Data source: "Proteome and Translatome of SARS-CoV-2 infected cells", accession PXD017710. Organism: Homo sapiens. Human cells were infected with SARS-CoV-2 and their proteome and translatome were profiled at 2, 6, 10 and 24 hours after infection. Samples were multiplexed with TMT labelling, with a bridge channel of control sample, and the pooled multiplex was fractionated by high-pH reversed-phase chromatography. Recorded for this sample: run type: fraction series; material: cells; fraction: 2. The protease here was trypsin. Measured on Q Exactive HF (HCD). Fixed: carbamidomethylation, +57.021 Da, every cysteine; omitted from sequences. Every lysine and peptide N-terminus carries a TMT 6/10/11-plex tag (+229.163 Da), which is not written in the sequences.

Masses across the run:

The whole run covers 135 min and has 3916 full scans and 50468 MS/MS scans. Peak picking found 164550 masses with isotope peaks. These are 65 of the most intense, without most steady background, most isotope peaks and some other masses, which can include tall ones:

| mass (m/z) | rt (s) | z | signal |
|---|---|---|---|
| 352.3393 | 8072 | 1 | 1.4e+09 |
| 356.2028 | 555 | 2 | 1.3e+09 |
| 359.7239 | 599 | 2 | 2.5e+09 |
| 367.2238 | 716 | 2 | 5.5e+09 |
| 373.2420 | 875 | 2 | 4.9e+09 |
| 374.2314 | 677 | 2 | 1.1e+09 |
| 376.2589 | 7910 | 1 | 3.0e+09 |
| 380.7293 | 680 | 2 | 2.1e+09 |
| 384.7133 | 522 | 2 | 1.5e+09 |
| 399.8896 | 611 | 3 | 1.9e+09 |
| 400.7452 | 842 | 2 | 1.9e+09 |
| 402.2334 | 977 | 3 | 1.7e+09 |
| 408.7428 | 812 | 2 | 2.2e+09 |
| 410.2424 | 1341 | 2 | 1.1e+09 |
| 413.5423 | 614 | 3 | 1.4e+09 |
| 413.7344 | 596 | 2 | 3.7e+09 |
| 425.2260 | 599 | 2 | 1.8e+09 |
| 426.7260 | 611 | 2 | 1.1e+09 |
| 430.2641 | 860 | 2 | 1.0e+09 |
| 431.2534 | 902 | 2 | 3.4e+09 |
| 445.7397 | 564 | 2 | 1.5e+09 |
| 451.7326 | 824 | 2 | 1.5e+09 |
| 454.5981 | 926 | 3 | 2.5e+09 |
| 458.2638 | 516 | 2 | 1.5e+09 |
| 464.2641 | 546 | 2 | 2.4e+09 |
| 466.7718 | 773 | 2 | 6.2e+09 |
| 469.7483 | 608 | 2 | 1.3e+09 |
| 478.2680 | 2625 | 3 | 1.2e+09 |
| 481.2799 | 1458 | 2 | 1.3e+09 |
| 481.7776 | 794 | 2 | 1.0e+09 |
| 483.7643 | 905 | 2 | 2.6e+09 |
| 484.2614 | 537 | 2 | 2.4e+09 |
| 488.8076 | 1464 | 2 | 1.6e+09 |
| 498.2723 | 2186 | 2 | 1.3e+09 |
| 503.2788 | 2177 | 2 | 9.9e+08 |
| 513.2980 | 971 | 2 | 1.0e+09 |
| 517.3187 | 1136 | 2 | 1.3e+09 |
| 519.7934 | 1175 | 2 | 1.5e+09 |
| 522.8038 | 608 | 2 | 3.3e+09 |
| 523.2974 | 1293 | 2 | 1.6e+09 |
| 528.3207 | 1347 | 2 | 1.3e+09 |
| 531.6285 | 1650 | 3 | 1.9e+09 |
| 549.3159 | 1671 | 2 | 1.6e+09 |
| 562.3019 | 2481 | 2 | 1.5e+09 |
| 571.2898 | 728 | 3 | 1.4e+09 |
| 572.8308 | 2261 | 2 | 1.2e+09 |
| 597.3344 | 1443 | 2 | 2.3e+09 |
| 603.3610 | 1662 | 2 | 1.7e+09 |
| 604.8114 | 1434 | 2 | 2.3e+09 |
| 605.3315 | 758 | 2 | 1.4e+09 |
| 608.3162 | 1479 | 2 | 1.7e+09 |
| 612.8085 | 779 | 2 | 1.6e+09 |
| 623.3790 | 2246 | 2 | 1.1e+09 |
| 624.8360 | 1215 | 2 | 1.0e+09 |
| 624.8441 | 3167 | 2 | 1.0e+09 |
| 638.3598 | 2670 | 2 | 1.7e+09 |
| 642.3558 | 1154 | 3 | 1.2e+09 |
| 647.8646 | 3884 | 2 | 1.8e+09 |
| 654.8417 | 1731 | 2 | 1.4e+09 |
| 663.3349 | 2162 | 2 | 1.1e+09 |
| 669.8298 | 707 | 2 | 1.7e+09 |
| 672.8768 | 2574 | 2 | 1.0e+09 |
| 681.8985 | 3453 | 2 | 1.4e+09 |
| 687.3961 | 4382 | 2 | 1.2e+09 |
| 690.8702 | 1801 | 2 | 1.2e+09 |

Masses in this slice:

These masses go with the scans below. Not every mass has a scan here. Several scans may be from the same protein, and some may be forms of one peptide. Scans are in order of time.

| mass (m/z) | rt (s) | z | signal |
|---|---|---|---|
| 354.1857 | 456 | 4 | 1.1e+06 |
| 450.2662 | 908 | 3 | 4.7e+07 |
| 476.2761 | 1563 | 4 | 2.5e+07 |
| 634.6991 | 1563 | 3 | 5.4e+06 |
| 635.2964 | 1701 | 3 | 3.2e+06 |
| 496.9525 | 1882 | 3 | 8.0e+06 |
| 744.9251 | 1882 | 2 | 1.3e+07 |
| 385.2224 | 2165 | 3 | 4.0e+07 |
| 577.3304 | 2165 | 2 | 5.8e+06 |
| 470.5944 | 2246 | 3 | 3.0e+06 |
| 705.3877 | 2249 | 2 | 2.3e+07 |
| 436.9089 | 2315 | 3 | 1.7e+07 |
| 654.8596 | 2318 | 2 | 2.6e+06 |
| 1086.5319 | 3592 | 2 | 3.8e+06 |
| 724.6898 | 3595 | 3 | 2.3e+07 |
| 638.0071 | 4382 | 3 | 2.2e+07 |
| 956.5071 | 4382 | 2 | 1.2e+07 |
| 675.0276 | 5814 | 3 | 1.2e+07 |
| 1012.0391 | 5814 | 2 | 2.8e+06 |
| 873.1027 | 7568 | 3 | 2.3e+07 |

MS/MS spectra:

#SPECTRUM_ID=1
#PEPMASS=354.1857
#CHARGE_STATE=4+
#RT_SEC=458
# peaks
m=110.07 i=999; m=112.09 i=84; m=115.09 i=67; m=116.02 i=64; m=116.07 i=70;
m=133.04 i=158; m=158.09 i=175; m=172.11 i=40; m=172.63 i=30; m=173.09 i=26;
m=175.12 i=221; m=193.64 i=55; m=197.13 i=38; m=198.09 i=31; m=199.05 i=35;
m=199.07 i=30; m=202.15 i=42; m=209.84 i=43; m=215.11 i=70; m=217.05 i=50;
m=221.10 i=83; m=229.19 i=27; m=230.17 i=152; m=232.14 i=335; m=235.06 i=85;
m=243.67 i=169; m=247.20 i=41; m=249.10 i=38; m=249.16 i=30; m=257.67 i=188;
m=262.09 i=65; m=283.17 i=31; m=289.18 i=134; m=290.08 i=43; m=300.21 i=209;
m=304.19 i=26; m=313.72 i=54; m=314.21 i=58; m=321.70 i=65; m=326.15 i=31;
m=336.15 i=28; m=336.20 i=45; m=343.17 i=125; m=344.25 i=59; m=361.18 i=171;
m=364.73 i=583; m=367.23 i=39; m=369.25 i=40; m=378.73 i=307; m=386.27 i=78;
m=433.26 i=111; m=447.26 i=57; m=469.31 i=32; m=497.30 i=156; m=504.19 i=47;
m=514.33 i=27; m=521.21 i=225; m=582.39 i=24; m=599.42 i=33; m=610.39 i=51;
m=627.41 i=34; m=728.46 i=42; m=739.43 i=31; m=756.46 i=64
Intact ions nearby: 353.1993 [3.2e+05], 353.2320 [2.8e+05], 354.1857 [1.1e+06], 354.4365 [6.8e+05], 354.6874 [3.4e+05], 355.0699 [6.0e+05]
Peak assignments: y1 at 175.12, y2 at 232.14, y3 at 361.18, y4 at 521.21, b1 at 386.27, b1^2 at 193.64, b2 at 514.33, b2^2 at 257.67, b3 at 627.41, b3^2 at 314.21, b4 at 756.46, b4^2 at 378.73, b5^2 at 447.26, y1-17 at 158.09, y2-17 at 215.11, y3-18 at 343.17, y4-17 at 504.19, b2-17 at 497.30, b2-17^2 at 249.16, b3-17 at 610.39, b4-17 at 739.43, a3 at 599.42, a4 at 728.46, int. CE-28 at 262.09, int. CE at 290.08, H immonium at 110.07, R-17 immonium at 112.09, C(cam) immonium at 133.04, intact tag at 230.17
Rank 1: RQIEHCEGR (confidence 0.99)
Source protein: Desmoplakin (DSP, P15924)

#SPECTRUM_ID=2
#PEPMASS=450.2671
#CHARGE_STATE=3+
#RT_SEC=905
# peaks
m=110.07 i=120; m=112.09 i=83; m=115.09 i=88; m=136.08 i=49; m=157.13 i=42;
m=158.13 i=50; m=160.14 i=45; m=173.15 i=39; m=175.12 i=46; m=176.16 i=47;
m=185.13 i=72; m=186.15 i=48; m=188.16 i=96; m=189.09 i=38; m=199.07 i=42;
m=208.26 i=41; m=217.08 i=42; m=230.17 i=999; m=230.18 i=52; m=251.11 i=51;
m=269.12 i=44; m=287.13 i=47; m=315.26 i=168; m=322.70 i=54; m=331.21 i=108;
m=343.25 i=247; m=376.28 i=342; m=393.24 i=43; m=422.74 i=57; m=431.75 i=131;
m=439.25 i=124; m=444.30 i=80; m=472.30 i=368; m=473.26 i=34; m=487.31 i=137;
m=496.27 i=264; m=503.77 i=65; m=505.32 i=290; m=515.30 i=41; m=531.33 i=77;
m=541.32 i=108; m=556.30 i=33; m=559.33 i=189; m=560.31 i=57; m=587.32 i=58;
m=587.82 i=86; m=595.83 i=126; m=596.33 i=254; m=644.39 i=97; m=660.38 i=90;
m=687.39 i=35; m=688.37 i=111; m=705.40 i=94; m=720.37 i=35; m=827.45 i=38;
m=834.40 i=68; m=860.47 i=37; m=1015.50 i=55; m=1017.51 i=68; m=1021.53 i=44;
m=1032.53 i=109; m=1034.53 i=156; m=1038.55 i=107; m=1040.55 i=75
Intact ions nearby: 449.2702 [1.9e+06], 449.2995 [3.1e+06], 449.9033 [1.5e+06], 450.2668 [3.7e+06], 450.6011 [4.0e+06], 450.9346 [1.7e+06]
Peak assignments: y1 at 376.28, y2 at 505.32, y3^2 at 331.21, y5^2 at 439.25, y6^2 at 503.77, b1 at 343.25, b2 at 472.30, b3 at 559.33, b4 at 688.37, b5^2 at 422.74, y2-18 at 487.31, y3-17 at 644.39, y3-17^2 at 322.70, y5-17 at 860.47, b3-18 at 541.32, b5-17 at 827.45, a1 at 315.26, a2 at 444.30, a3 at 531.33, a4 at 660.38, R-17 immonium at 112.09, intact tag at 230.17
Rank 1: IESEREK (confidence 0.60); or LESEREK (confidence 0.35)
Mass alone cannot separate the I and L versions.
Source protein: Desmoplakin (DSP, P15924) (or a close relative)

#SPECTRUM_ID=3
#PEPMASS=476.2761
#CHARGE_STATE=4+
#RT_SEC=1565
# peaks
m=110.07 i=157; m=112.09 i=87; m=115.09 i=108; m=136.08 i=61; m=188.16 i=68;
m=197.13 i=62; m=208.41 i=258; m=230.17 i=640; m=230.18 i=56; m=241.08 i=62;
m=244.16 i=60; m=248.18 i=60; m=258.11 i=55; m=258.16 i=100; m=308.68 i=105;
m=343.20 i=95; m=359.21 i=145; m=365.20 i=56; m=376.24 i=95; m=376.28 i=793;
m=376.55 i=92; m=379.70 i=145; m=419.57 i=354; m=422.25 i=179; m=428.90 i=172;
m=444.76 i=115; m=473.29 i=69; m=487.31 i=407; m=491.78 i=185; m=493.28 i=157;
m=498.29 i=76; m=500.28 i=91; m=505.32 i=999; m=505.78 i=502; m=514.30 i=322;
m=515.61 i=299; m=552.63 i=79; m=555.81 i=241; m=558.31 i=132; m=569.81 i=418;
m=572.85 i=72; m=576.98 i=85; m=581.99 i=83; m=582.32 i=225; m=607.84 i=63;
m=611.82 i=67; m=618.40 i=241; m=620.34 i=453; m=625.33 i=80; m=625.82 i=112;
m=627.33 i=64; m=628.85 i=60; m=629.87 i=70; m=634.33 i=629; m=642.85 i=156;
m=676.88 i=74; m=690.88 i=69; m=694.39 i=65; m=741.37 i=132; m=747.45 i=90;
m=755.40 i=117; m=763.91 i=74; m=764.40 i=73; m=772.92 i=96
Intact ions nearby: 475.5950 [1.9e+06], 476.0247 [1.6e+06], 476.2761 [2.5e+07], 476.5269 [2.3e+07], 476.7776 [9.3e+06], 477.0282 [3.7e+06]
Peak assignments: y1 at 376.28, y2 at 505.32, y3 at 618.40, y4 at 747.45, y7^2 at 572.85, y8^2 at 629.87, y9^2 at 694.39, b1 at 359.21, b2^2 at 258.16, b4^2 at 379.70, b6^2 at 514.30, b6^3 at 343.20, b8^2 at 642.85, b8^3 at 428.90, b10^2 at 763.91, y2-18 at 487.31, y2-18^2 at 244.16, b2-17 at 498.29, b3-17 at 627.33, b4-17 at 741.37, b6-17^2 at 505.78, b7-17^2 at 569.81, b8-17^2 at 634.33, b9-17^2 at 690.88, b10-17^2 at 755.40, int. QE at 258.11, R-17 immonium at 112.09, intact tag at 230.17
Rank 1: ERENLRQEIEK (confidence 0.99)
Source protein: Desmoplakin (DSP, P15924)

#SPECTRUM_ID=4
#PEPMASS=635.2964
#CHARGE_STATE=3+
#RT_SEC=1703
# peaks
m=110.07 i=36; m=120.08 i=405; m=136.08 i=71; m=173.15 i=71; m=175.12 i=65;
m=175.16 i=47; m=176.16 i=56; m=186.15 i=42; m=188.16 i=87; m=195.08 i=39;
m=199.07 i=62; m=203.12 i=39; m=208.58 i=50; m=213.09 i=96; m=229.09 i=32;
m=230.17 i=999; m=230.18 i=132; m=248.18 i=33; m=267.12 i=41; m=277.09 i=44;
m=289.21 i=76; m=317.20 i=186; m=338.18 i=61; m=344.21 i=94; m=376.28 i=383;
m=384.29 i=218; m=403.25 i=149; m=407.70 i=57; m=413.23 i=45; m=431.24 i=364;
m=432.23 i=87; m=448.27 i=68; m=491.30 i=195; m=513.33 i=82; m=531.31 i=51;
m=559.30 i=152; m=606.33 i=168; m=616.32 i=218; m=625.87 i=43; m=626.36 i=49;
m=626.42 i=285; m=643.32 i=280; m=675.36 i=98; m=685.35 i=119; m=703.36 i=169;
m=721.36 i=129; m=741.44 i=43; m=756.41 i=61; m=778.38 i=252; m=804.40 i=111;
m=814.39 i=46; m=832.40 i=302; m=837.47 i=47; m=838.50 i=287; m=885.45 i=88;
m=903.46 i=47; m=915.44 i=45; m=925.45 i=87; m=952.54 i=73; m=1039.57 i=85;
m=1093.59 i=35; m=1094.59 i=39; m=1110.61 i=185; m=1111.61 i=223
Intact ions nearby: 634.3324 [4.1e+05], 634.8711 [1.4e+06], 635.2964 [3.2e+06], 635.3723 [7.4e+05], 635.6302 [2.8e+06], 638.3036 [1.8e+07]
Peak assignments: y1 at 376.28, y2 at 491.30, y3 at 606.33, y4 at 721.36, y5 at 778.38, y6 at 925.45, b1 at 344.21, b2 at 431.24, b3 at 559.30, b4 at 616.32, b5 at 703.36, b6 at 832.40, b2-18 at 413.23, b5-18 at 685.35, b6-18 at 814.39, b7-64 at 915.44, a2 at 403.25, a3 at 531.31, a5 at 675.36, a6 at 804.40, F immonium at 120.08, intact tag at 230.17
Rank 1: NSQGSEM[+15.9949]FGDDDK (confidence 0.99)
Source protein: Desmoplakin (DSP, P15924)

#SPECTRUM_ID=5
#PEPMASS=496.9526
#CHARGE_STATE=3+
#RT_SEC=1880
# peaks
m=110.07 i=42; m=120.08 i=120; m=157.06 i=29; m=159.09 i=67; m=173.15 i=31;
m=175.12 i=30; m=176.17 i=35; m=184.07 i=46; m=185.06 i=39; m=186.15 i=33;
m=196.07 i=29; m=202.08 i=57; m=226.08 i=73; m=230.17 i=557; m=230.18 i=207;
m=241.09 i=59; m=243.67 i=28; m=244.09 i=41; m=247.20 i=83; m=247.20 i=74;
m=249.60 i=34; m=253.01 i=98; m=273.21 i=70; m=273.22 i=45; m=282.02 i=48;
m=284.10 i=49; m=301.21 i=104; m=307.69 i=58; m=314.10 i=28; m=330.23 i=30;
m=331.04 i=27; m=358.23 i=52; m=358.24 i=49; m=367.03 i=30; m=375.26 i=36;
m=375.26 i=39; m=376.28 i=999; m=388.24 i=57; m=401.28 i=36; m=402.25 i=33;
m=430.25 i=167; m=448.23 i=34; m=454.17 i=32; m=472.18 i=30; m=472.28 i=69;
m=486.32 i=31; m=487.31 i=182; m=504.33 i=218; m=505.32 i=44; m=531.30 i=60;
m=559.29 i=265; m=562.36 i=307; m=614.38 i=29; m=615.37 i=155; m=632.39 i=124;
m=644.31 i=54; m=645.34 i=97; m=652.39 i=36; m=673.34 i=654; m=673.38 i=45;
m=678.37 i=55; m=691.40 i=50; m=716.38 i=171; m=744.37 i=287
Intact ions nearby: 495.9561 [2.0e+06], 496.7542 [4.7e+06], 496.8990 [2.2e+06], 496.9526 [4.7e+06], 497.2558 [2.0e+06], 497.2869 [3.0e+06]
Peak assignments: y1 at 376.28, y2 at 504.33, y3 at 632.39, b1 at 301.21, b2 at 430.25, b3 at 559.29, b4 at 673.34, b5 at 744.37, y2-18 at 486.32, y2-17 at 487.31, y3-18 at 614.38, y3-17 at 615.37, a1 at 273.21, a2 at 402.25, a3 at 531.30, a4 at 645.34, a5 at 716.38, int. EN-18 at 226.08, int. EN at 244.09, intact tag at 230.17
Rank 1: AEENALQQK (confidence 0.99)
Source protein: Desmoplakin (DSP, P15924)

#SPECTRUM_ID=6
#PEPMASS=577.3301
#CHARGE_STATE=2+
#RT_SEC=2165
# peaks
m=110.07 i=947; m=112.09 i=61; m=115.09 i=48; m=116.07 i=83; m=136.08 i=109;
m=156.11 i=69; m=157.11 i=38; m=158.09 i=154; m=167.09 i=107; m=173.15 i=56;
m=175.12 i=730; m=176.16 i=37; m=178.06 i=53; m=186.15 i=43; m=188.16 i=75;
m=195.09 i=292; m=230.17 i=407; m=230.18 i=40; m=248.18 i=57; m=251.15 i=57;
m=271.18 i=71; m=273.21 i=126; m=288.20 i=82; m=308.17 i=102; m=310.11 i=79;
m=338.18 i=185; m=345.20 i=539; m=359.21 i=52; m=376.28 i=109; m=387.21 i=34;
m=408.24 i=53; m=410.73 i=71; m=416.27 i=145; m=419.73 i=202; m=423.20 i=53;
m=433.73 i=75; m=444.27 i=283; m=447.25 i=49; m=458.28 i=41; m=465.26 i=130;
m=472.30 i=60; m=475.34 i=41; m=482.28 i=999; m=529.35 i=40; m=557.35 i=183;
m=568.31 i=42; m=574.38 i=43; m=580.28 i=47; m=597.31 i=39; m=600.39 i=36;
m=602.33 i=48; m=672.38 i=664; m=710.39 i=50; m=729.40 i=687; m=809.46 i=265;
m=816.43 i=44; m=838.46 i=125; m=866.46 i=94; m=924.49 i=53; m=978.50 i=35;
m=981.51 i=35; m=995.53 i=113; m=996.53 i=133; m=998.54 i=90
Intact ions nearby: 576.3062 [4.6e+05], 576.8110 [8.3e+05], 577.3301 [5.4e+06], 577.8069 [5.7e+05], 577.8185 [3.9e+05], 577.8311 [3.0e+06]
Peak assignments: y1 at 175.12, y2 at 288.20, y4 at 482.28, y5 at 597.31, y6 at 710.39, y7 at 809.46, b1 at 345.20, b2 at 444.27, b3 at 557.35, b4 at 672.38, b5 at 729.40, b6 at 866.46, b6^2 at 433.73, y1-18 at 157.11, y1-17 at 158.09, y2-17 at 271.18, y3-17 at 408.24, y4-17 at 465.26, y5-17 at 580.28, a2 at 416.27, a3 at 529.35, a6 at 838.46, int. GH-28 at 167.09, int. GH at 195.09, int. HL at 251.15, int. GHL at 308.17, int. DGH at 310.11, int. LDGH at 423.20, H immonium at 110.07, R-17 immonium at 112.09, intact tag at 230.17
Rank 1: DVLDGHLR (confidence 0.99)
Source protein: Desmoplakin (DSP, P15924)

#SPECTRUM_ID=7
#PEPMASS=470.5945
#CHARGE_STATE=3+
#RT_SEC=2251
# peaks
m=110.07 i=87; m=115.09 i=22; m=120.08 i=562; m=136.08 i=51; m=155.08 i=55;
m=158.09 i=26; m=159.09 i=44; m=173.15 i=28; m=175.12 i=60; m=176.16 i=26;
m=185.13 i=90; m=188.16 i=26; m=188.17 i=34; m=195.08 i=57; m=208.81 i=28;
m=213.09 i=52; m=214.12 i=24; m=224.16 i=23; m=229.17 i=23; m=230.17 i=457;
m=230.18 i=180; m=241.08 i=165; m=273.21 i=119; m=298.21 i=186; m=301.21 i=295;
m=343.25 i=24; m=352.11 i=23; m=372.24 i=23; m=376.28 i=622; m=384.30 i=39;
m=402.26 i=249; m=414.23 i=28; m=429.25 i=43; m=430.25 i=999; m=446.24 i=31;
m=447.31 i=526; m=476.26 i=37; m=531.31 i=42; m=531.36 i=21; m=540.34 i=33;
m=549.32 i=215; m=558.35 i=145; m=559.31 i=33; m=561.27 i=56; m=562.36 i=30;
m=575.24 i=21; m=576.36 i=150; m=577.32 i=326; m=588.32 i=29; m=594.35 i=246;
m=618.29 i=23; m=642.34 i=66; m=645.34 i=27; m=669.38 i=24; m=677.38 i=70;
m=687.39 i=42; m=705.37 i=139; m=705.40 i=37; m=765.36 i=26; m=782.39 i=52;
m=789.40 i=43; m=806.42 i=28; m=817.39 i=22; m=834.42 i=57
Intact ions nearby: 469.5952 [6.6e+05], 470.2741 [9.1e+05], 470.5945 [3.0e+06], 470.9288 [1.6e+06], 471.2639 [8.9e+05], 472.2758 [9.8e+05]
Peak assignments: y1 at 376.28, y2 at 447.31, y2^2 at 224.16, y3 at 576.36, y4 at 705.40, b1 at 301.21, b2 at 430.25, b3 at 577.32, b4 at 705.37, b5 at 834.42, y3-18 at 558.35, y4-18 at 687.39, b3-18 at 559.31, b5-17 at 817.39, a1 at 273.21, a2 at 402.26, a3 at 549.32, a4 at 677.38, a5 at 806.42, F immonium at 120.08, intact tag at 230.17
Rank 1: AEFQEEAK (confidence 0.99)
Source protein: Desmoplakin (DSP, P15924)

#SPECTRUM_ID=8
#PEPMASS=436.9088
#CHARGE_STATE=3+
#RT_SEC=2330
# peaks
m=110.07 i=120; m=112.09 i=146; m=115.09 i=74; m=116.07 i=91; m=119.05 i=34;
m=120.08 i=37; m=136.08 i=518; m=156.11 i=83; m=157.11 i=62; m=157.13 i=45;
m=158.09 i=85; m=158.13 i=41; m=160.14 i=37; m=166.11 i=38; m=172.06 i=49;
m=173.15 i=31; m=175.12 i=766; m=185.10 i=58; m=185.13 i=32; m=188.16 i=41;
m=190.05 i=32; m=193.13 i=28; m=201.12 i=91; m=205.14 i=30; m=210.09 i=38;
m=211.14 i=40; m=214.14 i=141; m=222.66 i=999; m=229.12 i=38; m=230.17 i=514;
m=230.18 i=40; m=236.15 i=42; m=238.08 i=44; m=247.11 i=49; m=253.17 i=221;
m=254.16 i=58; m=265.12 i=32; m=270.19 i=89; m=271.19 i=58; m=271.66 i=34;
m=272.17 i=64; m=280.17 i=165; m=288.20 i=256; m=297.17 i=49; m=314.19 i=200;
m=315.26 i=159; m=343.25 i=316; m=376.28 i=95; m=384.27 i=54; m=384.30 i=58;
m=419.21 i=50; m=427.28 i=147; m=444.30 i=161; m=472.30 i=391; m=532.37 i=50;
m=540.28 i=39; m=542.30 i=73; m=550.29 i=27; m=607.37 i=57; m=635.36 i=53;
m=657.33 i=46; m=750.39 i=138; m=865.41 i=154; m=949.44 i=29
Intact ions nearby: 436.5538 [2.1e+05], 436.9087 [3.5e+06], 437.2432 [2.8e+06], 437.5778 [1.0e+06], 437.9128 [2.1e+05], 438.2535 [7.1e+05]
Peak assignments: y1 at 175.12, y2^2 at 166.11, y3 at 444.30, y3^2 at 222.66, y4^2 at 280.17, y6^2 at 419.21, b1 at 343.25, b2 at 472.30, b3 at 635.36, b4 at 750.39, b5 at 865.41, y1-18 at 157.11, y1-17 at 158.09, y2-17 at 314.19, y3-17 at 427.28, y3-17^2 at 214.14, y4-17 at 542.30, y4-17^2 at 271.66, y5-17 at 657.33, y7-17 at 949.44, a1 at 315.26, a3 at 607.37, int. DL-28 at 201.12, int. DL at 229.12, int. LR at 270.19, R-17 immonium at 112.09, Y immonium at 136.08, intact tag at 230.17
Rank 1: LEYDDLRR (confidence 0.99)
Source protein: Desmoplakin (DSP, P15924)

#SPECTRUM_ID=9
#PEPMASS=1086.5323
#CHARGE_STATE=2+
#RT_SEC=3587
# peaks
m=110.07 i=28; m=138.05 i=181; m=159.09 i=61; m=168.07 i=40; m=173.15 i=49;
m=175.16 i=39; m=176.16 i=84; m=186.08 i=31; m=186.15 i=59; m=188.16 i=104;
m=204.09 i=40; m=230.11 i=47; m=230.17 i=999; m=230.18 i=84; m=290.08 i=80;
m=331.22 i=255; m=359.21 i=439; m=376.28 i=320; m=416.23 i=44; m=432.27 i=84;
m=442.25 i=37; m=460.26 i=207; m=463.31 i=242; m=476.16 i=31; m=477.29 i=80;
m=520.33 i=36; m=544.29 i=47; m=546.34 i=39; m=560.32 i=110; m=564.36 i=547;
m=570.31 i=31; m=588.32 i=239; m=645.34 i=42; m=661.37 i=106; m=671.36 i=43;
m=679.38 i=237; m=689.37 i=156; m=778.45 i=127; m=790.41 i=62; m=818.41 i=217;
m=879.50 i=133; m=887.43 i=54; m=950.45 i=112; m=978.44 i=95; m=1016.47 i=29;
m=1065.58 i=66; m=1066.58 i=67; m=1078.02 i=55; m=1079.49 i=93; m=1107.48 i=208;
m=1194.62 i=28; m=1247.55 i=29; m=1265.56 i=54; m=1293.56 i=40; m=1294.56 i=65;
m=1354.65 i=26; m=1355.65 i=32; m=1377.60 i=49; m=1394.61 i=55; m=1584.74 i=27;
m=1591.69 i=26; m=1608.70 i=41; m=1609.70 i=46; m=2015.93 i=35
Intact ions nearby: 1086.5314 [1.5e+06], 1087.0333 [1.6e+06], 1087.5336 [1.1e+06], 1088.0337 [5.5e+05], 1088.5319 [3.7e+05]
Peak assignments: y1 at 376.28, y2 at 463.31, y3 at 564.36, y4 at 679.38, y5 at 778.45, y6 at 879.50, y7 at 1065.58, y8 at 1194.62, y9 at 1354.65, y11 at 1584.74, b1 at 359.21, b2 at 460.26, b3 at 588.32, b4 at 689.37, b5 at 818.41, b6 at 978.44, b7 at 1107.48, b8 at 1293.56, b9 at 1394.61, b11 at 1608.70, y3-18 at 546.34, y4-18 at 661.37, b2-18 at 442.25, b3-18 at 570.31, b4-18 at 671.36, b11-17 at 1591.69, a1 at 331.22, a2 at 432.27, a3 at 560.32, a5 at 790.41, a6 at 950.45, a7 at 1079.49, a8 at 1265.56, precursor-17^2 at 1078.02, int. TQ at 230.11, int. EC at 290.08, int. CEW at 476.16, W immonium at 159.09, intact tag at 230.17, y7+i at 1066.58, y9+i at 1355.65, b11+i at 1609.70
Rank 1: ETQTECEWTVDTSK (confidence 0.99)
Source protein: Desmoplakin (DSP, P15924)

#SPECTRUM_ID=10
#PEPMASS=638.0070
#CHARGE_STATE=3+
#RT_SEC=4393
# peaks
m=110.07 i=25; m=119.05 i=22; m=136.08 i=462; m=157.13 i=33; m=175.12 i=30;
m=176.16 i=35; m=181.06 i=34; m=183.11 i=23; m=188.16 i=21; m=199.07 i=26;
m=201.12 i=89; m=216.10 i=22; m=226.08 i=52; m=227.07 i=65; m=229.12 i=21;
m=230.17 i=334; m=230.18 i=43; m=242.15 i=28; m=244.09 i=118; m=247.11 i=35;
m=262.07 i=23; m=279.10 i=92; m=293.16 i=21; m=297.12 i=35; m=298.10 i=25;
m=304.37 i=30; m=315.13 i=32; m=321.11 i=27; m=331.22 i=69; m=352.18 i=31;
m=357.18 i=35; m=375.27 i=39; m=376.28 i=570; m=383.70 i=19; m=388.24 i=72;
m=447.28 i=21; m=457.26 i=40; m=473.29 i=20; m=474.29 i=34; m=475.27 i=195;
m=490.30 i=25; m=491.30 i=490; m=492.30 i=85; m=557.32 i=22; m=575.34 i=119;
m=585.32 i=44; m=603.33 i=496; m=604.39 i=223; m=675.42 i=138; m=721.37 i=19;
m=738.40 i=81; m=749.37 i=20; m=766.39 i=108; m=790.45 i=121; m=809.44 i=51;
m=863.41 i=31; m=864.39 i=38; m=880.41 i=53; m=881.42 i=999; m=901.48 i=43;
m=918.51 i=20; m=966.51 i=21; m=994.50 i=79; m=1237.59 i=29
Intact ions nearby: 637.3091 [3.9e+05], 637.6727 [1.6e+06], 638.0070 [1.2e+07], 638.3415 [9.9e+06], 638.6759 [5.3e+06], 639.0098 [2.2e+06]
Peak assignments: y1 at 376.28, y2 at 491.30, y3 at 604.39, y4 at 675.42, y5 at 790.45, y6 at 918.51, b1 at 331.22, b2 at 388.24, b3 at 475.27, b4 at 603.33, b5 at 766.39, b6 at 881.42, b7 at 994.50, b9 at 1237.59, y2-18 at 473.29, y6-17 at 901.48, b3-18 at 457.26, b4-18 at 585.32, b5-17 at 749.37, b6-18 at 863.41, b6-17 at 864.39, a3 at 447.28, a4 at 575.34, a5 at 738.40, a7 at 966.51, int. DI-28 at 201.12, int. SQ at 216.10, int. DI at 229.12, int. IQ at 242.15, int. QD at 244.09, int. YD at 279.10, int. QDA at 315.13, int. DIQ at 357.18, Y immonium at 136.08, intact tag at 230.17
Rank 1: TGSQYDIQDAIDK (confidence 0.99)
Source protein: Desmoplakin (DSP, P15924)

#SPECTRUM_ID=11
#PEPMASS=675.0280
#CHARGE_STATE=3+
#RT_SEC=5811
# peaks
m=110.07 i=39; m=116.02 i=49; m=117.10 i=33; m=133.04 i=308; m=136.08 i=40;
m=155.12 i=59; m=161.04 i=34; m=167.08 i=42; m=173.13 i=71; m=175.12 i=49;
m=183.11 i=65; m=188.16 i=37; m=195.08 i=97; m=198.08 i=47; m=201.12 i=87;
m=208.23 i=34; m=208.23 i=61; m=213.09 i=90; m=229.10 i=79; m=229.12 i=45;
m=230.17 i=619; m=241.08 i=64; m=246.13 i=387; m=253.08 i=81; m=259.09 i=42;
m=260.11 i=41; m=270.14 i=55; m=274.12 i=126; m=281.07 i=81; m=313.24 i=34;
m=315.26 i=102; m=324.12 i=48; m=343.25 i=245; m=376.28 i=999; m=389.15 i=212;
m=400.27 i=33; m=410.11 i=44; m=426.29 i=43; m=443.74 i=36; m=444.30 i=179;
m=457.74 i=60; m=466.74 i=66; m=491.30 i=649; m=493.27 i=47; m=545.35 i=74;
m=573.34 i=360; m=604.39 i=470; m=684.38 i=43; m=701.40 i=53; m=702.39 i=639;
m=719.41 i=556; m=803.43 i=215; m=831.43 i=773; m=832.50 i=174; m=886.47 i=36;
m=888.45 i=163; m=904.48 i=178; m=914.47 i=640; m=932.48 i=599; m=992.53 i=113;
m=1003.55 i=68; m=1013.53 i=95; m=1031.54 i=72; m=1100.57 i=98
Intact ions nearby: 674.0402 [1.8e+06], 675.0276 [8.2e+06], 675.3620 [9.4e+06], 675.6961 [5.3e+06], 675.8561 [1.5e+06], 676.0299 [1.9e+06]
Peak assignments: y1 at 376.28, y2 at 491.30, y3 at 604.39, y4 at 719.41, y5 at 832.50, y6 at 992.53, b1 at 343.25, b2 at 444.30, b3 at 573.34, b4 at 702.39, b5 at 831.43, b6 at 932.48, b7 at 1031.54, y4-18 at 701.40, b2-18 at 426.29, b4-18 at 684.38, b6-18 at 914.47, b7-18 at 1013.53, a1 at 315.26, a3 at 545.35, a5 at 803.43, a6 at 904.48, a7 at 1003.55, int. TV-28 at 173.13, int. TV-18 at 183.11, int. TV at 201.12, int. LD at 229.12, int. EE-18 at 241.08, int. CL-28 at 246.13, int. EE at 259.09, int. VC at 260.11, int. CL at 274.12, int. CLD at 389.15, C(cam) immonium at 133.04, intact tag at 230.17
Rank 1: LTEEETVCLDLDK (confidence 0.99)
Source protein: Desmoplakin (DSP, P15924)

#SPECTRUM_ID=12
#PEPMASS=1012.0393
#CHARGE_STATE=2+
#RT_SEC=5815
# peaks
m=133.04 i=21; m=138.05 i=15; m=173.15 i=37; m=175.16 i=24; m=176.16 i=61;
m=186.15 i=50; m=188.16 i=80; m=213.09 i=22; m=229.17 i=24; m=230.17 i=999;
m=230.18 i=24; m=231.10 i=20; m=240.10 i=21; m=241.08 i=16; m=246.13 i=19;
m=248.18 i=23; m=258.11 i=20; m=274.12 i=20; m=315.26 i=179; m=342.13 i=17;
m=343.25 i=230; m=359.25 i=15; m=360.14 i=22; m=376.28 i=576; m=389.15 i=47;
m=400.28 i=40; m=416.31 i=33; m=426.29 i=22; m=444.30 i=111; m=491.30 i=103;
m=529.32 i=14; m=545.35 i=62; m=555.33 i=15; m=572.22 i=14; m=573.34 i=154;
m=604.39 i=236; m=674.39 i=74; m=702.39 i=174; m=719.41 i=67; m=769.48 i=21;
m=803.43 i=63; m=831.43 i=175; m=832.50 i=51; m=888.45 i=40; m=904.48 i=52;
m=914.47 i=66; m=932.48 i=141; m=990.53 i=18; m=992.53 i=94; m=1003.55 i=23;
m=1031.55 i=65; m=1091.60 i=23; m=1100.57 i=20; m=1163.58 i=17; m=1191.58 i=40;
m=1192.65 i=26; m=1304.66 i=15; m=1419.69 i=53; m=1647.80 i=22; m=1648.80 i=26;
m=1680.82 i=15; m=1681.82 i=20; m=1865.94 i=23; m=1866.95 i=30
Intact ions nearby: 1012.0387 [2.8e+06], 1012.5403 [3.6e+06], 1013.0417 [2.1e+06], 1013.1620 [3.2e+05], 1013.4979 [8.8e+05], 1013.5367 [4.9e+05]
The same neutral mass as scan 11, at another charge and at about the same time. The peaks in common include scan 11's b6, b7, y1, y2, y3, y4, y5 and y6.
Peak assignments: y1 at 376.28, y2 at 491.30, y3 at 604.39, y4 at 719.41, y5 at 832.50, y6 at 992.53, y7 at 1091.60, y8 at 1192.65, y12 at 1680.82, b1 at 343.25, b2 at 444.30, b3 at 573.34, b4 at 702.39, b5 at 831.43, b6 at 932.48, b7 at 1031.55, b8 at 1191.58, b9 at 1304.66, b10 at 1419.69, b12 at 1647.80, y1-17 at 359.25, b2-18 at 426.29, b3-18 at 555.33, b6-18 at 914.47, a1 at 315.26, a2 at 416.31, a3 at 545.35, a4 at 674.39, a5 at 803.43, a6 at 904.48, a7 at 1003.55, a8 at 1163.58, int. TE-18 at 213.09, int. TE at 231.10, int. CL-28 at 246.13, int. CL at 274.12, int. TEE-18 at 342.13, int. TEE at 360.14, int. CLD at 389.15, C(cam) immonium at 133.04, intact tag at 230.17, b12+i at 1648.80, y12+i at 1681.82
Rank 1: LTEEETVCLDLDK (confidence 0.99)
Source protein: Desmoplakin (DSP, P15924)

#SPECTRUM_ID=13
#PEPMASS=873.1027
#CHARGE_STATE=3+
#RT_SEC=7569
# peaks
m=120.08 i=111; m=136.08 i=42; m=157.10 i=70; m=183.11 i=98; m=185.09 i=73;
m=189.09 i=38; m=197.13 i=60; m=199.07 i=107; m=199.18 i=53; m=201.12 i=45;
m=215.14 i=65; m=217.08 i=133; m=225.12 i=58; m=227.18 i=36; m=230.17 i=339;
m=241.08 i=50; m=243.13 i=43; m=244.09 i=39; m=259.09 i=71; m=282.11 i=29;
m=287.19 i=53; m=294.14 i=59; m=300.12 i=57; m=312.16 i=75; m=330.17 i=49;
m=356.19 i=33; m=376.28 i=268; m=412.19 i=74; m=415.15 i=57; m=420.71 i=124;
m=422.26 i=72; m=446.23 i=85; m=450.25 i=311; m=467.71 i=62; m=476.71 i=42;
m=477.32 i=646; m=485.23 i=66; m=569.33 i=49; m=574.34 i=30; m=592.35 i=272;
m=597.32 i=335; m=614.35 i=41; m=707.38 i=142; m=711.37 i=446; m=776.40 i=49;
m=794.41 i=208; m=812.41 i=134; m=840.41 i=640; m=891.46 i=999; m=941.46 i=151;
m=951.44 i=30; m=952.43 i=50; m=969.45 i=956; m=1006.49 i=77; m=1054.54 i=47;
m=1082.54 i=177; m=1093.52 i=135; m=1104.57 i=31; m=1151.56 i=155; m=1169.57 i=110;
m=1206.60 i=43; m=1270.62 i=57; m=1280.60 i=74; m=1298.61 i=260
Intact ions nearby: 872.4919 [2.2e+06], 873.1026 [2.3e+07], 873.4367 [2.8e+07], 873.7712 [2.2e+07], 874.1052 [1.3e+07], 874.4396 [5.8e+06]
Peak assignments: y1 at 376.28, y2 at 477.32, y3 at 592.35, y4 at 707.38, y5 at 794.41, y6 at 891.46, y6^2 at 446.23, y7 at 1006.49, y8 at 1093.52, y9 at 1206.60, b1 at 287.19, b2 at 450.25, b3 at 597.32, b4 at 711.37, b5 at 840.41, b6 at 969.45, b7 at 1082.54, b8 at 1169.57, b9 at 1298.61, y3-18 at 574.34, y5-18 at 776.40, b6-18 at 951.44, b6-17 at 952.43, b8-18 at 1151.56, b9-18 at 1280.60, a2 at 422.26, a3 at 569.33, a5 at 812.41, a6 at 941.46, a7 at 1054.54, a9 at 1270.62, int. PS-28 at 157.10, int. LS-18 at 183.11, int. PS at 185.09, int. SE-28 at 189.09, int. SE-18 at 199.07, int. IL-28 at 199.18, int. LS at 201.12, int. EL-28 at 215.14, int. SE at 217.08, int. EL-18 at 225.12, int. IL at 227.18, int. EE-18 at 241.08, int. EL at 243.13, int. NE at 244.09, int. EE at 259.09, int. SDP-18 at 282.11, int. SDP at 300.12, int. ELS-18 at 312.16, int. ELS at 330.17, int. DPSD at 415.15, F immonium at 120.08, Y immonium at 136.08, intact tag at 230.17
Rank 1: GYFNEELSEILSDPSDDTK (confidence 0.99)
Source protein: Desmoplakin (DSP, P15924)

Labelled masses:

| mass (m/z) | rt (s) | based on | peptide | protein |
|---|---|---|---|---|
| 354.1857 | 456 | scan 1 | RQIEHCEGR | DSP |
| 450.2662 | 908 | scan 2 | IESEREK (I or L uncertain) | DSP (or a close relative) |
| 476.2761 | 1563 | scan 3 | ERENLRQEIEK | DSP |
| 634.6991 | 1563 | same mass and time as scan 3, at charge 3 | ERENLRQEIEK | DSP |
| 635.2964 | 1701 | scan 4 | NSQGSEM[+15.9949]FGDDDK | DSP |
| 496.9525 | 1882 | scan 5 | AEENALQQK | DSP |
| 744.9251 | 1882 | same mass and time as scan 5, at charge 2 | AEENALQQK | DSP |
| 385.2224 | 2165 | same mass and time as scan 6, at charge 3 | DVLDGHLR | DSP |
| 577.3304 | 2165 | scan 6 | DVLDGHLR | DSP |
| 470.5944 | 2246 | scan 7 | AEFQEEAK | DSP |
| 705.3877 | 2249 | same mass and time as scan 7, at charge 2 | AEFQEEAK | DSP |
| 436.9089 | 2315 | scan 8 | LEYDDLRR | DSP |
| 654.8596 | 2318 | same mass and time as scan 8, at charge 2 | LEYDDLRR | DSP |
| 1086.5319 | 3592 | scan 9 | ETQTECEWTVDTSK | DSP |
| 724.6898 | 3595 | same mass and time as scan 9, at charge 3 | ETQTECEWTVDTSK | DSP |
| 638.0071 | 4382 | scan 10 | TGSQYDIQDAIDK | DSP |
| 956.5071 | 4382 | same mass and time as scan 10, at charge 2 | TGSQYDIQDAIDK | DSP |
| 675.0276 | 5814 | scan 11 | LTEEETVCLDLDK | DSP |
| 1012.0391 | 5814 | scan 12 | LTEEETVCLDLDK | DSP |
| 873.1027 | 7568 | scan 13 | GYFNEELSEILSDPSDDTK | DSP |

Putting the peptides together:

- Scans 1, 2, 3, 4, 5, 6, 7, 8, 9, 10, 11, 12 and 13: 12 peptides of Desmoplakin (DSP, P15924). These scans cover residues 593-605, 677-685, 791-803, 1270-1278, 1332-1339, 1638-1645, 1729-1736, 1776-1786, 1881-1887, 1952-1965, 2395-2413 and 2524-2536 of its 2871 residues. 1 of the peptides could also come from a close relative.